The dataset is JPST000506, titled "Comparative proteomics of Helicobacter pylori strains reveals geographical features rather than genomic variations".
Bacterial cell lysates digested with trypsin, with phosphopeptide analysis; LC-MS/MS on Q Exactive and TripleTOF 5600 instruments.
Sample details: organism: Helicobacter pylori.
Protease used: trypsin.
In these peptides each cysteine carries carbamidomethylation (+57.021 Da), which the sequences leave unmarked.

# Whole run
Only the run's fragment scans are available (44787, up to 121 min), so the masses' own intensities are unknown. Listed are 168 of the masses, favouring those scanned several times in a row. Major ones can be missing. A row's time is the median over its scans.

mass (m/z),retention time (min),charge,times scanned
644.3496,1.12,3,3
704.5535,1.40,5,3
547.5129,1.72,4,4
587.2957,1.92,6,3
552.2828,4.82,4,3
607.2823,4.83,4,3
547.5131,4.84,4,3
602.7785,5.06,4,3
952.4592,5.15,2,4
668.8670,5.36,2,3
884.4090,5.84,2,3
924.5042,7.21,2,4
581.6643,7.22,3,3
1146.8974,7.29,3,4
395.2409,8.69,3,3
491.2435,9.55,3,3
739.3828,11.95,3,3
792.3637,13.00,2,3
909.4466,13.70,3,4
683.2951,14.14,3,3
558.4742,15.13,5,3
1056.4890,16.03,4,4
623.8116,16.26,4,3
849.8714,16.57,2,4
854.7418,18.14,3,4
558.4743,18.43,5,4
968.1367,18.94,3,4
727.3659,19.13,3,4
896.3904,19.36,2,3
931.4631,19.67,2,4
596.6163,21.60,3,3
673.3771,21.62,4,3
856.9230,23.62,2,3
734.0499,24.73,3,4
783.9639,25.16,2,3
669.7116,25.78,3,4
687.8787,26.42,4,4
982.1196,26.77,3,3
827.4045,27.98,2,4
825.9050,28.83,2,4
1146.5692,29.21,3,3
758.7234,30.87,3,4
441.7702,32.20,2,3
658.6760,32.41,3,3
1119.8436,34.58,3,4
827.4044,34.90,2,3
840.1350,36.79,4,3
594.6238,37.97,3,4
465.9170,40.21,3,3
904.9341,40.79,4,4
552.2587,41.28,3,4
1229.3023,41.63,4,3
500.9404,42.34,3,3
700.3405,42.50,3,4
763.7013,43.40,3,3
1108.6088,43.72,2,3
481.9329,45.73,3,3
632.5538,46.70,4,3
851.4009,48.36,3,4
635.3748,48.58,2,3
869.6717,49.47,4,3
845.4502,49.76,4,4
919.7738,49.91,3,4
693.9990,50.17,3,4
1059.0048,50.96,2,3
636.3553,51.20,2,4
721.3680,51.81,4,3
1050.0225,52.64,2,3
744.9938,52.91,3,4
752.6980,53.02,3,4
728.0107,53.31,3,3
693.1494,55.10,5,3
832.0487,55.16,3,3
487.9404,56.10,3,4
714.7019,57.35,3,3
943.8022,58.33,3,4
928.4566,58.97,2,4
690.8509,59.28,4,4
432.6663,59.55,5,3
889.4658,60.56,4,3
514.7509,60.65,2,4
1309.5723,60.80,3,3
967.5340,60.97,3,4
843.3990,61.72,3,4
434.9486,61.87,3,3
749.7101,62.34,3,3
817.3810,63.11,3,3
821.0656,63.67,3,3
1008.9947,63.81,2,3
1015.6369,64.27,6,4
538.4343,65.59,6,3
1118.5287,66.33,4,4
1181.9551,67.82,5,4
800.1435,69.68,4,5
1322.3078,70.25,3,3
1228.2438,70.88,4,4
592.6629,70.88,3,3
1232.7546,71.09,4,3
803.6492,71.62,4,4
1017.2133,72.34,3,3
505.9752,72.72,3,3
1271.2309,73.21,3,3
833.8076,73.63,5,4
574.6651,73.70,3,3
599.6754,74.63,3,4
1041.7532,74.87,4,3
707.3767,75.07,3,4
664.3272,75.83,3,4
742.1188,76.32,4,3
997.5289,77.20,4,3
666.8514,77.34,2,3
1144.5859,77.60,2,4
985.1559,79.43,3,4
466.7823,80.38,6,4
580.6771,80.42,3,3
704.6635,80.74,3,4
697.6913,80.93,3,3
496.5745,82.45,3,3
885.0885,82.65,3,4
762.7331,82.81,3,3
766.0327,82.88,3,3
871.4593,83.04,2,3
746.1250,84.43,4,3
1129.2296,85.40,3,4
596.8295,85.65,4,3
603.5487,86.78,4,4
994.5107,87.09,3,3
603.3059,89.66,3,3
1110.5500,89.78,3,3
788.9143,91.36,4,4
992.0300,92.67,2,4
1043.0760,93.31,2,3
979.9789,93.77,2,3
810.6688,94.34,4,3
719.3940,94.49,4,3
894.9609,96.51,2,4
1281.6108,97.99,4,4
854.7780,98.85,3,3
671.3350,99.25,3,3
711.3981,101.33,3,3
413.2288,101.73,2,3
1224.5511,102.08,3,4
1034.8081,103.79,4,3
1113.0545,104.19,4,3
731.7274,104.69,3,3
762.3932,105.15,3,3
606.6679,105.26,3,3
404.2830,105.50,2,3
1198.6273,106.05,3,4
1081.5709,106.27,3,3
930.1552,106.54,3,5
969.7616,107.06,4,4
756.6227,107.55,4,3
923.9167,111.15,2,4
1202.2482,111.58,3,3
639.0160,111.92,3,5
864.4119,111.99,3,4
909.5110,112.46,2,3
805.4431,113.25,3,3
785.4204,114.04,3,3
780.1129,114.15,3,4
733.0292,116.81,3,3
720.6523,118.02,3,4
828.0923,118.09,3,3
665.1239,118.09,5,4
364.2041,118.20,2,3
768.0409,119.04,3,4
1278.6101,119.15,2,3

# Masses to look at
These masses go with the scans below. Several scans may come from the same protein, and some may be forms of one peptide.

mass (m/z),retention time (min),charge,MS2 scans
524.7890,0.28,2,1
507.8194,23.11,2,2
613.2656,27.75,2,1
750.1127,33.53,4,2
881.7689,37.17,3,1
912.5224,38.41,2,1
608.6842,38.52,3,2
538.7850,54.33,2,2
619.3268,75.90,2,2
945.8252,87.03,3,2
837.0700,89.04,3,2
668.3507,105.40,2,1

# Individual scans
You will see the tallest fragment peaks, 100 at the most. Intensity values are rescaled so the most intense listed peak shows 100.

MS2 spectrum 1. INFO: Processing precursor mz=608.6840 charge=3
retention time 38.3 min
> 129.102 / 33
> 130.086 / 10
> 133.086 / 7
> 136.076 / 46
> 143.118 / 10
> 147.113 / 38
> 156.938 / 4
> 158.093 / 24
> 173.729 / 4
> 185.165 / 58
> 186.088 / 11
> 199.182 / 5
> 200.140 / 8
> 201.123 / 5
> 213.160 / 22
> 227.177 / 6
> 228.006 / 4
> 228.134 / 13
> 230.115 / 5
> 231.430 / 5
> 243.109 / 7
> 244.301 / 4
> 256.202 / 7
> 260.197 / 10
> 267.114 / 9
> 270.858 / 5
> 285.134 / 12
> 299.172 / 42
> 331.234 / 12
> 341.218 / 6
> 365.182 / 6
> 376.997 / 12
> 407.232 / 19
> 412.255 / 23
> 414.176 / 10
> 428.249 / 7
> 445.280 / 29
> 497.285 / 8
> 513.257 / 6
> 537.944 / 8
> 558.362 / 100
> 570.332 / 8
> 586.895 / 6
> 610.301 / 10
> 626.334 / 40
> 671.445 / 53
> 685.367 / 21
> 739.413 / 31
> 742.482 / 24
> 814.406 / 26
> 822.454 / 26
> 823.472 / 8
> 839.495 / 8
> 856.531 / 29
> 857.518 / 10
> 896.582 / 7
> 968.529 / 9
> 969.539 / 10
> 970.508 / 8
Assignments: y1 +K 147.113; y2 +L 260.197; y3 +A 331.234; y4 +N 445.280; y5 +L 558.362; y6 +I 671.445; y7 +A 742.482; y8 +N 856.531; b2 +IV 213.160; b4 +FH 497.285; b5 +E 626.334; b6 +I 739.413; b8 +TQ 968.529; y1-18 129.102; y1-17 130.086; y4-17 428.249; y8-17 839.495; b7-18 822.454; a2 185.165; int(NA-28) 158.093; int(NA) 186.088; int(IL-28) 199.182; int(LN-28) 200.140; int(IL) 227.177; int(LN) 228.134; int(TQ) 230.115; int(QN) 243.109; int(FH) 285.134; int(NAI) 299.172; int(ILN) 341.218; int(NAIL) 412.255; int(FHE) 414.176; b8 isotope 969.539
Putative peptide: IVFHEITQNAILNALK
Certainty: 99%
Source protein: DNA topoisomerase 1 (topA, P55991)

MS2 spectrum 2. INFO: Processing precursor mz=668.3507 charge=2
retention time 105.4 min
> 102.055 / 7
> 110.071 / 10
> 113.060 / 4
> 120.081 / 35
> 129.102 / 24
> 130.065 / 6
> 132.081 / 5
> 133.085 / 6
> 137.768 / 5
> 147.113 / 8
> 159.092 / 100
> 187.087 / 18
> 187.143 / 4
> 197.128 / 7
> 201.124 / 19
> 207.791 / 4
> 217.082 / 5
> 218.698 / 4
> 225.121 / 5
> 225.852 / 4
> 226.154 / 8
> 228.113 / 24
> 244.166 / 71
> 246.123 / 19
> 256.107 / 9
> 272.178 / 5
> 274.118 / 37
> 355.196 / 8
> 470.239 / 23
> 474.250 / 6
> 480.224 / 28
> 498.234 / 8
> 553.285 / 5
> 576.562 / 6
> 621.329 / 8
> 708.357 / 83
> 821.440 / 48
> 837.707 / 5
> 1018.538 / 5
Assignments: y1 +K 147.113; y2 +P 244.166; y5 +FTE 621.329; y6 +S 708.357; y7 +I 821.440; y1-18 129.102; y2-18 226.154; y3-18 355.196; b2-17 225.121; b4-17 498.234; int(IS) 201.124; int(SW-28) 246.123; int(SW-18) 256.107; int(SW) 274.118; imm(E) 102.055; imm(F) 120.081; imm(W) 159.092
Putative peptide: QISWISFTEPK
Certainty: 98%
Source protein: Outer membrane protein (BIZ48_06985, A0A1Q9JC72)

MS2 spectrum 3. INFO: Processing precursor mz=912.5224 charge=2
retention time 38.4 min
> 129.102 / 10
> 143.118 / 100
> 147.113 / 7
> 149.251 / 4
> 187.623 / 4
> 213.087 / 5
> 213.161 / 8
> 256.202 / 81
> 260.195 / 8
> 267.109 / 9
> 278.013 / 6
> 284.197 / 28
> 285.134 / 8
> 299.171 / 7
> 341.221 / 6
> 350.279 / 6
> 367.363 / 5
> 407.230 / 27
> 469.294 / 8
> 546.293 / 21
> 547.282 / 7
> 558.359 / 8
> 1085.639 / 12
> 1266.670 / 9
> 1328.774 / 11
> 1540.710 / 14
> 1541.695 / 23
Same neutral mass as scan 1, at another charge and at about the same time. The peaks in common include scan 1's b2, y1, y2 and y5.
Assignments: y1 +K 147.113; y2 +L 260.195; y5 +LNA 558.359; y10 1085.639; b2 +IV 213.161; b11 1266.670; y1-18 129.102
Putative peptide: IVFHEITQNAILNALK
Certainty: 90%
Source protein: DNA topoisomerase 1 (topA, P55991)

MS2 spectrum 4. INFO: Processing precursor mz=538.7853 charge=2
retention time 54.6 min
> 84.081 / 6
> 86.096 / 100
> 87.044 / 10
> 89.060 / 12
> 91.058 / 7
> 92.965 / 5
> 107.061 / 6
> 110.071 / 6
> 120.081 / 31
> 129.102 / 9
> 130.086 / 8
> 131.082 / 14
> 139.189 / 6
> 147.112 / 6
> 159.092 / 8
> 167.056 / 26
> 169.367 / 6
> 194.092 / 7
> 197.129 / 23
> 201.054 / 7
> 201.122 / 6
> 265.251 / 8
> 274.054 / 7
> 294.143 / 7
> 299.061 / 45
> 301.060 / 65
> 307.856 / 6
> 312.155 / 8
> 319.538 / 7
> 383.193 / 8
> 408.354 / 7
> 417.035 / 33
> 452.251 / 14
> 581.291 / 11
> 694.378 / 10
Assignments: y1 +K 147.112; y4 +SAF 452.251; y5 +E 581.291; y6 +L 694.378; b3 +[Gln->pyro-Glu]-QIS 312.155; b4 +A 383.193; y1-18 129.102; y1-17 130.086; b3-18 294.143; a2 197.129; int(IS) 201.122; imm(K-17) 84.081; imm(L/I) 86.096; imm(F) 120.081
Putative peptide: [Gln->pyro-Glu]-QISALESAFK
Certainty: 99%
Source protein: DNA topoisomerase 1 (topA, P55991)

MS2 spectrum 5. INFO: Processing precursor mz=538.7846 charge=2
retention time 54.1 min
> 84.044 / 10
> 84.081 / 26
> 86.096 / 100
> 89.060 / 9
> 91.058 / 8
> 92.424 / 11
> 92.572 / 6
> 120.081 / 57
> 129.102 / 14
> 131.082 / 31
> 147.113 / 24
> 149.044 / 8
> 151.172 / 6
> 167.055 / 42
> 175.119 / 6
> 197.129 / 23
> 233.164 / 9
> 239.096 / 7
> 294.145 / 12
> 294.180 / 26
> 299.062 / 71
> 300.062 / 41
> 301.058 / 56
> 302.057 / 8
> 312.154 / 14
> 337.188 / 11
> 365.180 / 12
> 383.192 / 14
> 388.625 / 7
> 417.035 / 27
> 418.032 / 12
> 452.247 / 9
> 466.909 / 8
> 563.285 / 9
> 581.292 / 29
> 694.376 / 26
The same precursor as scan 4. Recurring here: that scan's b3, b4, y1, y4, y5 and y6.
Assignments: y1 +K 147.113; y2 +F 294.180; y4 +SA 452.247; y5 +E 581.292; y6 +L 694.376; b3 +[Gln->pyro-Glu]-QIS 312.154; b4 +A 383.192; y1-18 129.102; y5-18 563.285; b3-18 294.145; b4-18 365.180; a1 84.044; a2 197.129; imm(K-17) 84.081; imm(L/I) 86.096; imm(F) 120.081
Putative peptide: [Gln->pyro-Glu]-QISALESAFK
Certainty: 99%
Source protein: DNA topoisomerase 1 (topA, P55991)

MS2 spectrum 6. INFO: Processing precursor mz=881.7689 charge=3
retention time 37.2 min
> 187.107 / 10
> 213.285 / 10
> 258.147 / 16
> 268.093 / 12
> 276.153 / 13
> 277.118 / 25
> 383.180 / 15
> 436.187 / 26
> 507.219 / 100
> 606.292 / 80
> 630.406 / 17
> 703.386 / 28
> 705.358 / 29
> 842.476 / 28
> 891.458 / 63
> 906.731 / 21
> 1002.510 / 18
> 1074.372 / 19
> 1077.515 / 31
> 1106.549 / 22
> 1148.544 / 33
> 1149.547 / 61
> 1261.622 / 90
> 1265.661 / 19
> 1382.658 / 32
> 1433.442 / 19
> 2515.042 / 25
Assignments: y2 +EK 276.153; y3 +C 436.187; y4 +A 507.219; y5 +V 606.292; y6 +V 705.358; y8 +SV 891.458; y10 +SQ 1106.549; y12 +FE 1382.658; b6 703.386; b9 +MQD 1077.515; b10 +A 1148.544; b11 +L 1261.622; y2-18 258.147; y9-17 1002.510; int(SV) 187.107; int(FE) 277.118
Putative peptide: RFLASQMQDALFESQSVVVACEK
Certainty: 99%
Source protein: DNA topoisomerase 1 (topA, P55991)

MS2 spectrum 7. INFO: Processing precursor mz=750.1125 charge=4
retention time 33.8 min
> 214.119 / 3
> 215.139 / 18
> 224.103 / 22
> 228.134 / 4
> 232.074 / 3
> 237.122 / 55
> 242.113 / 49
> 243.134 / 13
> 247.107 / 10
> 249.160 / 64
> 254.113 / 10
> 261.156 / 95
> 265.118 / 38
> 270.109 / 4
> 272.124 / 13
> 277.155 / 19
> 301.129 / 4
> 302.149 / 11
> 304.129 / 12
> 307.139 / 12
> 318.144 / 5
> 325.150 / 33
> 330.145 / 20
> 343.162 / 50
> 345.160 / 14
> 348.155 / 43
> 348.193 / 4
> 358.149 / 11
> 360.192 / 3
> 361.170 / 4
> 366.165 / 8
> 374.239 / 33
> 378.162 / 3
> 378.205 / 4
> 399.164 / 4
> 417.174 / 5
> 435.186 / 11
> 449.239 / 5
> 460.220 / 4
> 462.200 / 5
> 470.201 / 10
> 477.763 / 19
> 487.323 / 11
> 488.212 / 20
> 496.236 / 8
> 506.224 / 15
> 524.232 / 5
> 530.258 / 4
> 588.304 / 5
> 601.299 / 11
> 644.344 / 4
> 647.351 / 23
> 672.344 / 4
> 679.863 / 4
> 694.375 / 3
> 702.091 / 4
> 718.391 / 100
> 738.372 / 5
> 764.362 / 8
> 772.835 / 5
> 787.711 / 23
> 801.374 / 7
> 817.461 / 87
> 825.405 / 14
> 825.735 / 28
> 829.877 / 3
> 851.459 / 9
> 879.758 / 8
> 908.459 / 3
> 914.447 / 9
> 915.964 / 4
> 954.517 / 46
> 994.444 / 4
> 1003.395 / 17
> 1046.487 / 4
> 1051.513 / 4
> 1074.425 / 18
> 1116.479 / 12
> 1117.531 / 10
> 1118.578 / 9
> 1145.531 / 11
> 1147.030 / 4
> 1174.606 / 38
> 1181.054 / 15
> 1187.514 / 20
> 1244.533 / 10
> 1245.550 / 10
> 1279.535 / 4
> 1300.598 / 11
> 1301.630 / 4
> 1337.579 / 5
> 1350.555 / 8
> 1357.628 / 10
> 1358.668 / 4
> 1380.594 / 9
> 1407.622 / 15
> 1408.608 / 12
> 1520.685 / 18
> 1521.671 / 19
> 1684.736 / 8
Assignments: y3 +GGK 261.156; y4 +I 374.239; y5 +L 487.323; y6 +C 647.351; y7 +A 718.391; y8 +V 817.461; y9 +H 954.517; y9^2 477.763; y11 +GY 1174.606; y12^2 +I 644.344; y13^2 +A 679.863; y21^2 1145.531; y22^2 +A 1181.054; y22^3 787.711; y23^3 +I 825.405; y24^3 +Y 879.758; b4 361.170; b5 +Y 524.232; b3-18 242.113; b4-18 343.162; b5-18 506.224; a5 496.236; int(IGG) 228.134; int(AC) 232.074; int(TY-28) 237.122; int(TY-18) 247.107; int(YI-28) 249.160; int(TY) 265.118; int(YI) 277.155; int(YH) 301.129; int(ACL) 345.160; int(TTY-18) 348.155; int(YIA) 348.193; int(GYH) 358.149; int(TYI-18) 360.192; int(TTY) 366.165; int(TYI) 378.205; int(TYIA) 449.239; y23^3 isotope 825.735
Putative peptide: ASTTYIATDEDREGEAIGYHVACLIGGK
Certainty: 99%
Source protein: a variant or close relative of DNA topoisomerase 1 (topA, P55991)

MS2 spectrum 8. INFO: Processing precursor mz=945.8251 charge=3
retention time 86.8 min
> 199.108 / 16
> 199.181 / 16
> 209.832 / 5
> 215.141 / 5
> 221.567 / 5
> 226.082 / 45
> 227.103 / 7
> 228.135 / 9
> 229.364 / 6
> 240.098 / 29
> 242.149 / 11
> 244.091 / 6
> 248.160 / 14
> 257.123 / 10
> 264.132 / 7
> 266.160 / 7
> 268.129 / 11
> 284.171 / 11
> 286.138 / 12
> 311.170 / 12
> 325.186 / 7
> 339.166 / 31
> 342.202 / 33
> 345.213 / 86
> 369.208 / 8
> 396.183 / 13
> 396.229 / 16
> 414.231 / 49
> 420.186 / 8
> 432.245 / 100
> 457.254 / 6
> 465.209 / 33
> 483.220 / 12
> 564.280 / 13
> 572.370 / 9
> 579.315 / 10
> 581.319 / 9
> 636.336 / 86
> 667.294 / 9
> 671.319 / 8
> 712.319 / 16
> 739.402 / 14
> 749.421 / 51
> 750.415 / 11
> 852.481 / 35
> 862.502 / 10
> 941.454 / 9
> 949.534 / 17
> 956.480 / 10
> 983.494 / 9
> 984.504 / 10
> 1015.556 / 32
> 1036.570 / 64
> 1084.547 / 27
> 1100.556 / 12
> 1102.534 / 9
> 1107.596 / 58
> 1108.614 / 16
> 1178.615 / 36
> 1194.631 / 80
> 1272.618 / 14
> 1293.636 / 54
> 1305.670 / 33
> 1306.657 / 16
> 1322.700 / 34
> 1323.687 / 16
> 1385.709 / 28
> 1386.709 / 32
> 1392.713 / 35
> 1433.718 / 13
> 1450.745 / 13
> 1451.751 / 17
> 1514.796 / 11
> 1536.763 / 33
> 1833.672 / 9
Assignments: y2 +TK 248.160; y3 +P 345.213; y4 +S 432.245; y5 +F 579.315; y6 +G 636.336; y7 +L 749.421; y8 +L 862.502; y9 +S 949.534; y10 +S 1036.570; y11 +A 1107.596; y12 +S 1194.631; y13 +Q 1322.700; y14 +Q 1450.745; b4 414.231; b9 983.494; b10 +T 1084.547; b12 +ST 1272.618; b13 +L 1385.709; b21^2 1100.556; y13-17 1305.670; y14-17 1433.718; b2-17 199.108; b4-18 396.229; int(TL) 215.141; int(LQ) 242.149; int(QQ) 257.123; int(SPT-18) 268.129; int(SPT) 286.138; int(PPPFMT) 671.319; b9 isotope 984.504; b13 isotope 1386.709; y14 isotope 1451.751
Putative peptide: KSPTPPPFMTSTLQQSASSLLGFSPTK
Certainty: 99%
Source protein: DNA topoisomerase 1 (topA, P55991)

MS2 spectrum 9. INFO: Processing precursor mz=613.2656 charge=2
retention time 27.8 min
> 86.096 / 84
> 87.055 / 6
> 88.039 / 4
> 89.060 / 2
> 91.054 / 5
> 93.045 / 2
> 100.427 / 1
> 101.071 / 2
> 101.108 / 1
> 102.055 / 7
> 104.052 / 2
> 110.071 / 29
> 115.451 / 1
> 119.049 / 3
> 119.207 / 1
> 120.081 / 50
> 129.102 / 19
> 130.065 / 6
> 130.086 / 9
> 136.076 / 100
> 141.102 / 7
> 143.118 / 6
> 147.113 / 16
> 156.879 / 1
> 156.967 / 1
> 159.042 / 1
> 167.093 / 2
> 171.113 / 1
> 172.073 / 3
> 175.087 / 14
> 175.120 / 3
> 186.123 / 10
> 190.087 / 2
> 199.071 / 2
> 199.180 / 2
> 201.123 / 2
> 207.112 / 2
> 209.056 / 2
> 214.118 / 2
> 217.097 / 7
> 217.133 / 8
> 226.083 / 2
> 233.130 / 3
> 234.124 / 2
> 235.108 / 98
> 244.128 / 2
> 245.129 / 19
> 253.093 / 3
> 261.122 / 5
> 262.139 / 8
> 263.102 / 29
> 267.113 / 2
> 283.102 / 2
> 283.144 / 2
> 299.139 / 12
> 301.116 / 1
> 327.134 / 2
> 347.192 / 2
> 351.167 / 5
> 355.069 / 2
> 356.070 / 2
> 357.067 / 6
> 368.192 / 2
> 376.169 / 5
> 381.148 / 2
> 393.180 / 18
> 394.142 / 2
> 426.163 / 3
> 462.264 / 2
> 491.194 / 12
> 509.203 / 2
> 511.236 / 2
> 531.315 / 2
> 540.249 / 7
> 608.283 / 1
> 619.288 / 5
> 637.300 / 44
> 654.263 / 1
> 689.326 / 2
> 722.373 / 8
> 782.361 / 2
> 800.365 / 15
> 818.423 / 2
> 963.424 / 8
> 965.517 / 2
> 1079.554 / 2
Assignments: y1 +K 147.113; y2 +D 262.139; y3 +M 393.180; y4 +F 540.249; y5 +P 637.300; y6 +Y 800.365; y7 +Y 963.424; b2 +DF 263.102; b3 +Y 426.163; y1-18 129.102; y1-17 130.086; y2-18 244.128; y5-18 619.288; y6-18 782.361; a1 88.039; a2 235.108; int(PF-28) 217.133; int(YP-28) 233.130; int(PF) 245.129; int(YP) 261.122; int(YY-28) 299.139; int(YY) 327.134; int(PFM) 376.169; int(FMD) 394.142; int(PFMD) 491.194; imm(K) 101.108; imm(M) 104.052; imm(F) 120.081; imm(Y) 136.076
Putative peptide: DFYYPFMDK
Certainty: 99%
Source protein: DNA topoisomerase 1 (topA, P55991)

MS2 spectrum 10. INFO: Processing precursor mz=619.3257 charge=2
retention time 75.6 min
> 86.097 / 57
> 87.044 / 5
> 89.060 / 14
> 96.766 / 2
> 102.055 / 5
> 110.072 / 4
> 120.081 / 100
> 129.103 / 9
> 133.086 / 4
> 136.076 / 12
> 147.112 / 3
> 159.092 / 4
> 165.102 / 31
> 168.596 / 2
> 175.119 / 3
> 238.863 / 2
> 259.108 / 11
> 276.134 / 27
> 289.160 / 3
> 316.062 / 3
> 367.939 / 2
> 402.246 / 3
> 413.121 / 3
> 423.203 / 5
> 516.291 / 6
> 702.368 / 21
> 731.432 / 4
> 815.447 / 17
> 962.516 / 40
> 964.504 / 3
Assignments: y1 +R 175.119; y3 +GG 289.160; y4 +L 402.246; y5 +N 516.291; y6 +W 702.368; y7 +L 815.447; y8 +F 962.516; b2 +FQ 276.134; b3 +F 423.203; b2-17 259.108; imm(L/I) 86.097; imm(F) 120.081; imm(W) 159.092
Putative peptide: FQFLWNLGGR
Certainty: 99%
Source protein: Outer membrane beta-barrel protein (B0X56_08200, A0A1A9GTB0)

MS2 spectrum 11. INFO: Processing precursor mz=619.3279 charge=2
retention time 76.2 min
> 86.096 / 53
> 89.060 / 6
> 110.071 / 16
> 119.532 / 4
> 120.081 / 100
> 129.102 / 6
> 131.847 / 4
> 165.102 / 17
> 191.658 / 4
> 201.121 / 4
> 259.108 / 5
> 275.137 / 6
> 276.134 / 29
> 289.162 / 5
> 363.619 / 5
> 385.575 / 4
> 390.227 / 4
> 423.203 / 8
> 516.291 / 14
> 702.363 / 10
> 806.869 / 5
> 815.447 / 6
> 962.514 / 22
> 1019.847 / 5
Same precursor as scan 10. The peaks in common include scan 10's b2, b3, y3, y5, y6, y7 and y8.
Assignments: y3 +GGR 289.162; y5 +NL 516.291; y6 +W 702.363; y7 +L 815.447; y8 +F 962.514; b2 +FQ 276.134; b3 +F 423.203; b2-17 259.108; imm(L/I) 86.096; imm(F) 120.081
Putative peptide: FQFLWNLGGR
Certainty: 99%
Source protein: Outer membrane beta-barrel protein (B0X56_08200, A0A1A9GTB0)

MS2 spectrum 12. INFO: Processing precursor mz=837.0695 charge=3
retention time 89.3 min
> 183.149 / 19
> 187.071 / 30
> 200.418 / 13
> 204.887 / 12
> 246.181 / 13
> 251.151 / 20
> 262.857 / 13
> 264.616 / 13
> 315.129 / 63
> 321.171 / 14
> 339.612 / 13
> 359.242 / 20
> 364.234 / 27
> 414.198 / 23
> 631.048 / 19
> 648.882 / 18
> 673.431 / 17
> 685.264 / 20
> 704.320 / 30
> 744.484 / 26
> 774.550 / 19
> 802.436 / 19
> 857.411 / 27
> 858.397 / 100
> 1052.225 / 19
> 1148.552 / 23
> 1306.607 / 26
Assignments: y2 +VK 246.181; y10 1148.552; y12 +SA 1306.607; b2 +DA 187.071; b3 +Q 315.129; b4 +V 414.198
Putative peptide: DAQVLIFDEATSALDNNTEESVK
Certainty: 90%
Source protein: ABC transporter ATP-binding protein (HG562_02060, A0AAE7PEM3)

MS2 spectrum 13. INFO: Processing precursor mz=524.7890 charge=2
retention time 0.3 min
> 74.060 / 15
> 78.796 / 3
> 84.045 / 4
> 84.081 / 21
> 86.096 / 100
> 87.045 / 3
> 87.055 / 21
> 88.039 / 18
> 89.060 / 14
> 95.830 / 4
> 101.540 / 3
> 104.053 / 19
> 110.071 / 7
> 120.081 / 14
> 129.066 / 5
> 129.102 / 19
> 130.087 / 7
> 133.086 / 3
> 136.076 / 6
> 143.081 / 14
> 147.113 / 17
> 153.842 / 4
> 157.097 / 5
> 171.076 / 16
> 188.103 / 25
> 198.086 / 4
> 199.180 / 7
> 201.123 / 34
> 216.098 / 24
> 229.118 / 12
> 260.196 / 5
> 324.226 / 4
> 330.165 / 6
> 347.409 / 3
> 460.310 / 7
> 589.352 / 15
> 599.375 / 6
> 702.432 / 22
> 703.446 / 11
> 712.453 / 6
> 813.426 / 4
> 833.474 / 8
Assignments: y1 +K 147.113; y2 +L 260.196; y4 +SL 460.310; y5 +E 589.352; y6 +L 702.432; y7 +M 833.474; b2 +NT 216.098; y1-18 129.102; y1-17 130.087; b2-18 198.086; a1 87.055; a2 188.103; int(SL) 201.123; int(LES) 330.165; imm(T) 74.060; imm(E-18) 84.045; imm(K-17) 84.081; imm(L/I) 86.096; imm(M) 104.053
Putative peptide: NTMLESLLK
Certainty: 98%
Source protein: ABC transporter ATP-binding protein (HG562_02060, A0AAE7PEM3)

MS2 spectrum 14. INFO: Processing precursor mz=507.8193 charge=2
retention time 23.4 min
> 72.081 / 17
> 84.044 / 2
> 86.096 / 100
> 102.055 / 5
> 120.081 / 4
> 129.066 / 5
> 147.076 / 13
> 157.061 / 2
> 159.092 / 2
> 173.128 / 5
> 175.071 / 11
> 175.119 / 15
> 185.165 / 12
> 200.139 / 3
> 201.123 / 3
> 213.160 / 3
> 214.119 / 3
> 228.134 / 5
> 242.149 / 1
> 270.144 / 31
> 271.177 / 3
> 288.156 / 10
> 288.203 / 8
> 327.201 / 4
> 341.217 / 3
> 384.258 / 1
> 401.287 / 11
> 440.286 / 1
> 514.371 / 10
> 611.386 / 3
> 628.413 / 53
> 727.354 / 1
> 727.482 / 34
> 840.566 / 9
Assignments: y1 +R 175.119; y2 +L 288.203; y3 +I 401.287; y4 +L 514.371; y5 +N 628.413; y6 +V 727.482; y7 +L 840.566; b2 +SS 175.071; b3 +L 288.156; y2-17 271.177; y3-17 384.258; y5-17 611.386; b2-18 157.061; b3-18 270.144; a2 147.076; int(SL-28) 173.128; int(LV-28) 185.165; int(NL-28) 200.139; int(SL) 201.123; int(LV) 213.160; int(VN) 214.119; int(NL) 228.134; int(LVN) 327.201; int(NLI) 341.217; int(LVNL) 440.286; imm(V) 72.081; imm(L/I) 86.096
Putative peptide: SSLVNLILR
Certainty: 99%
Source protein: ABC transporter ATP-binding protein (HG562_02060, A0AAE7PEM3)

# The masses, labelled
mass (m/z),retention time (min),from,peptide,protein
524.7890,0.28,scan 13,NTMLESLLK,ABC transporter ATP-binding protein (A0AAE7PEM3)
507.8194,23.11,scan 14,SSLVNLILR,ABC transporter ATP-binding protein (A0AAE7PEM3)
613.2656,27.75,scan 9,DFYYPFMDK,topA
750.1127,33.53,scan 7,ASTTYIATDEDREGEAIGYHVACLIGGK,a variant or close relative of topA
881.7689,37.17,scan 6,RFLASQMQDALFESQSVVVACEK,topA
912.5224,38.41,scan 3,IVFHEITQNAILNALK,topA
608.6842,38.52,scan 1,IVFHEITQNAILNALK,topA
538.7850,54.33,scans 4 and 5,[Gln->pyro-Glu]-QISALESAFK,topA
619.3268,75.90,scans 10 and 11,FQFLWNLGGR,Outer membrane beta-barrel protein (A0A1A9GTB0)
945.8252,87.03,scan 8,KSPTPPPFMTSTLQQSASSLLGFSPTK,topA
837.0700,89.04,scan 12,DAQVLIFDEATSALDNNTEESVK,ABC transporter ATP-binding protein (A0AAE7PEM3)
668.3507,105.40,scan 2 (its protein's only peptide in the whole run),QISWISFTEPK,Outer membrane protein (A0A1Q9JC72) (rests on one peptide)

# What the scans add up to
- Scans 1, 3, 4, 5, 6, 7, 8 and 9: 6 peptides of DNA topoisomerase 1 (topA, P55991) or of its close relatives.
- Scans 12, 13 and 14: 3 peptides of ABC transporter ATP-binding protein (HG562_02060, A0AAE7PEM3). These scans cover residues 94-102, 377-385 and 490-512 of its 551 residues.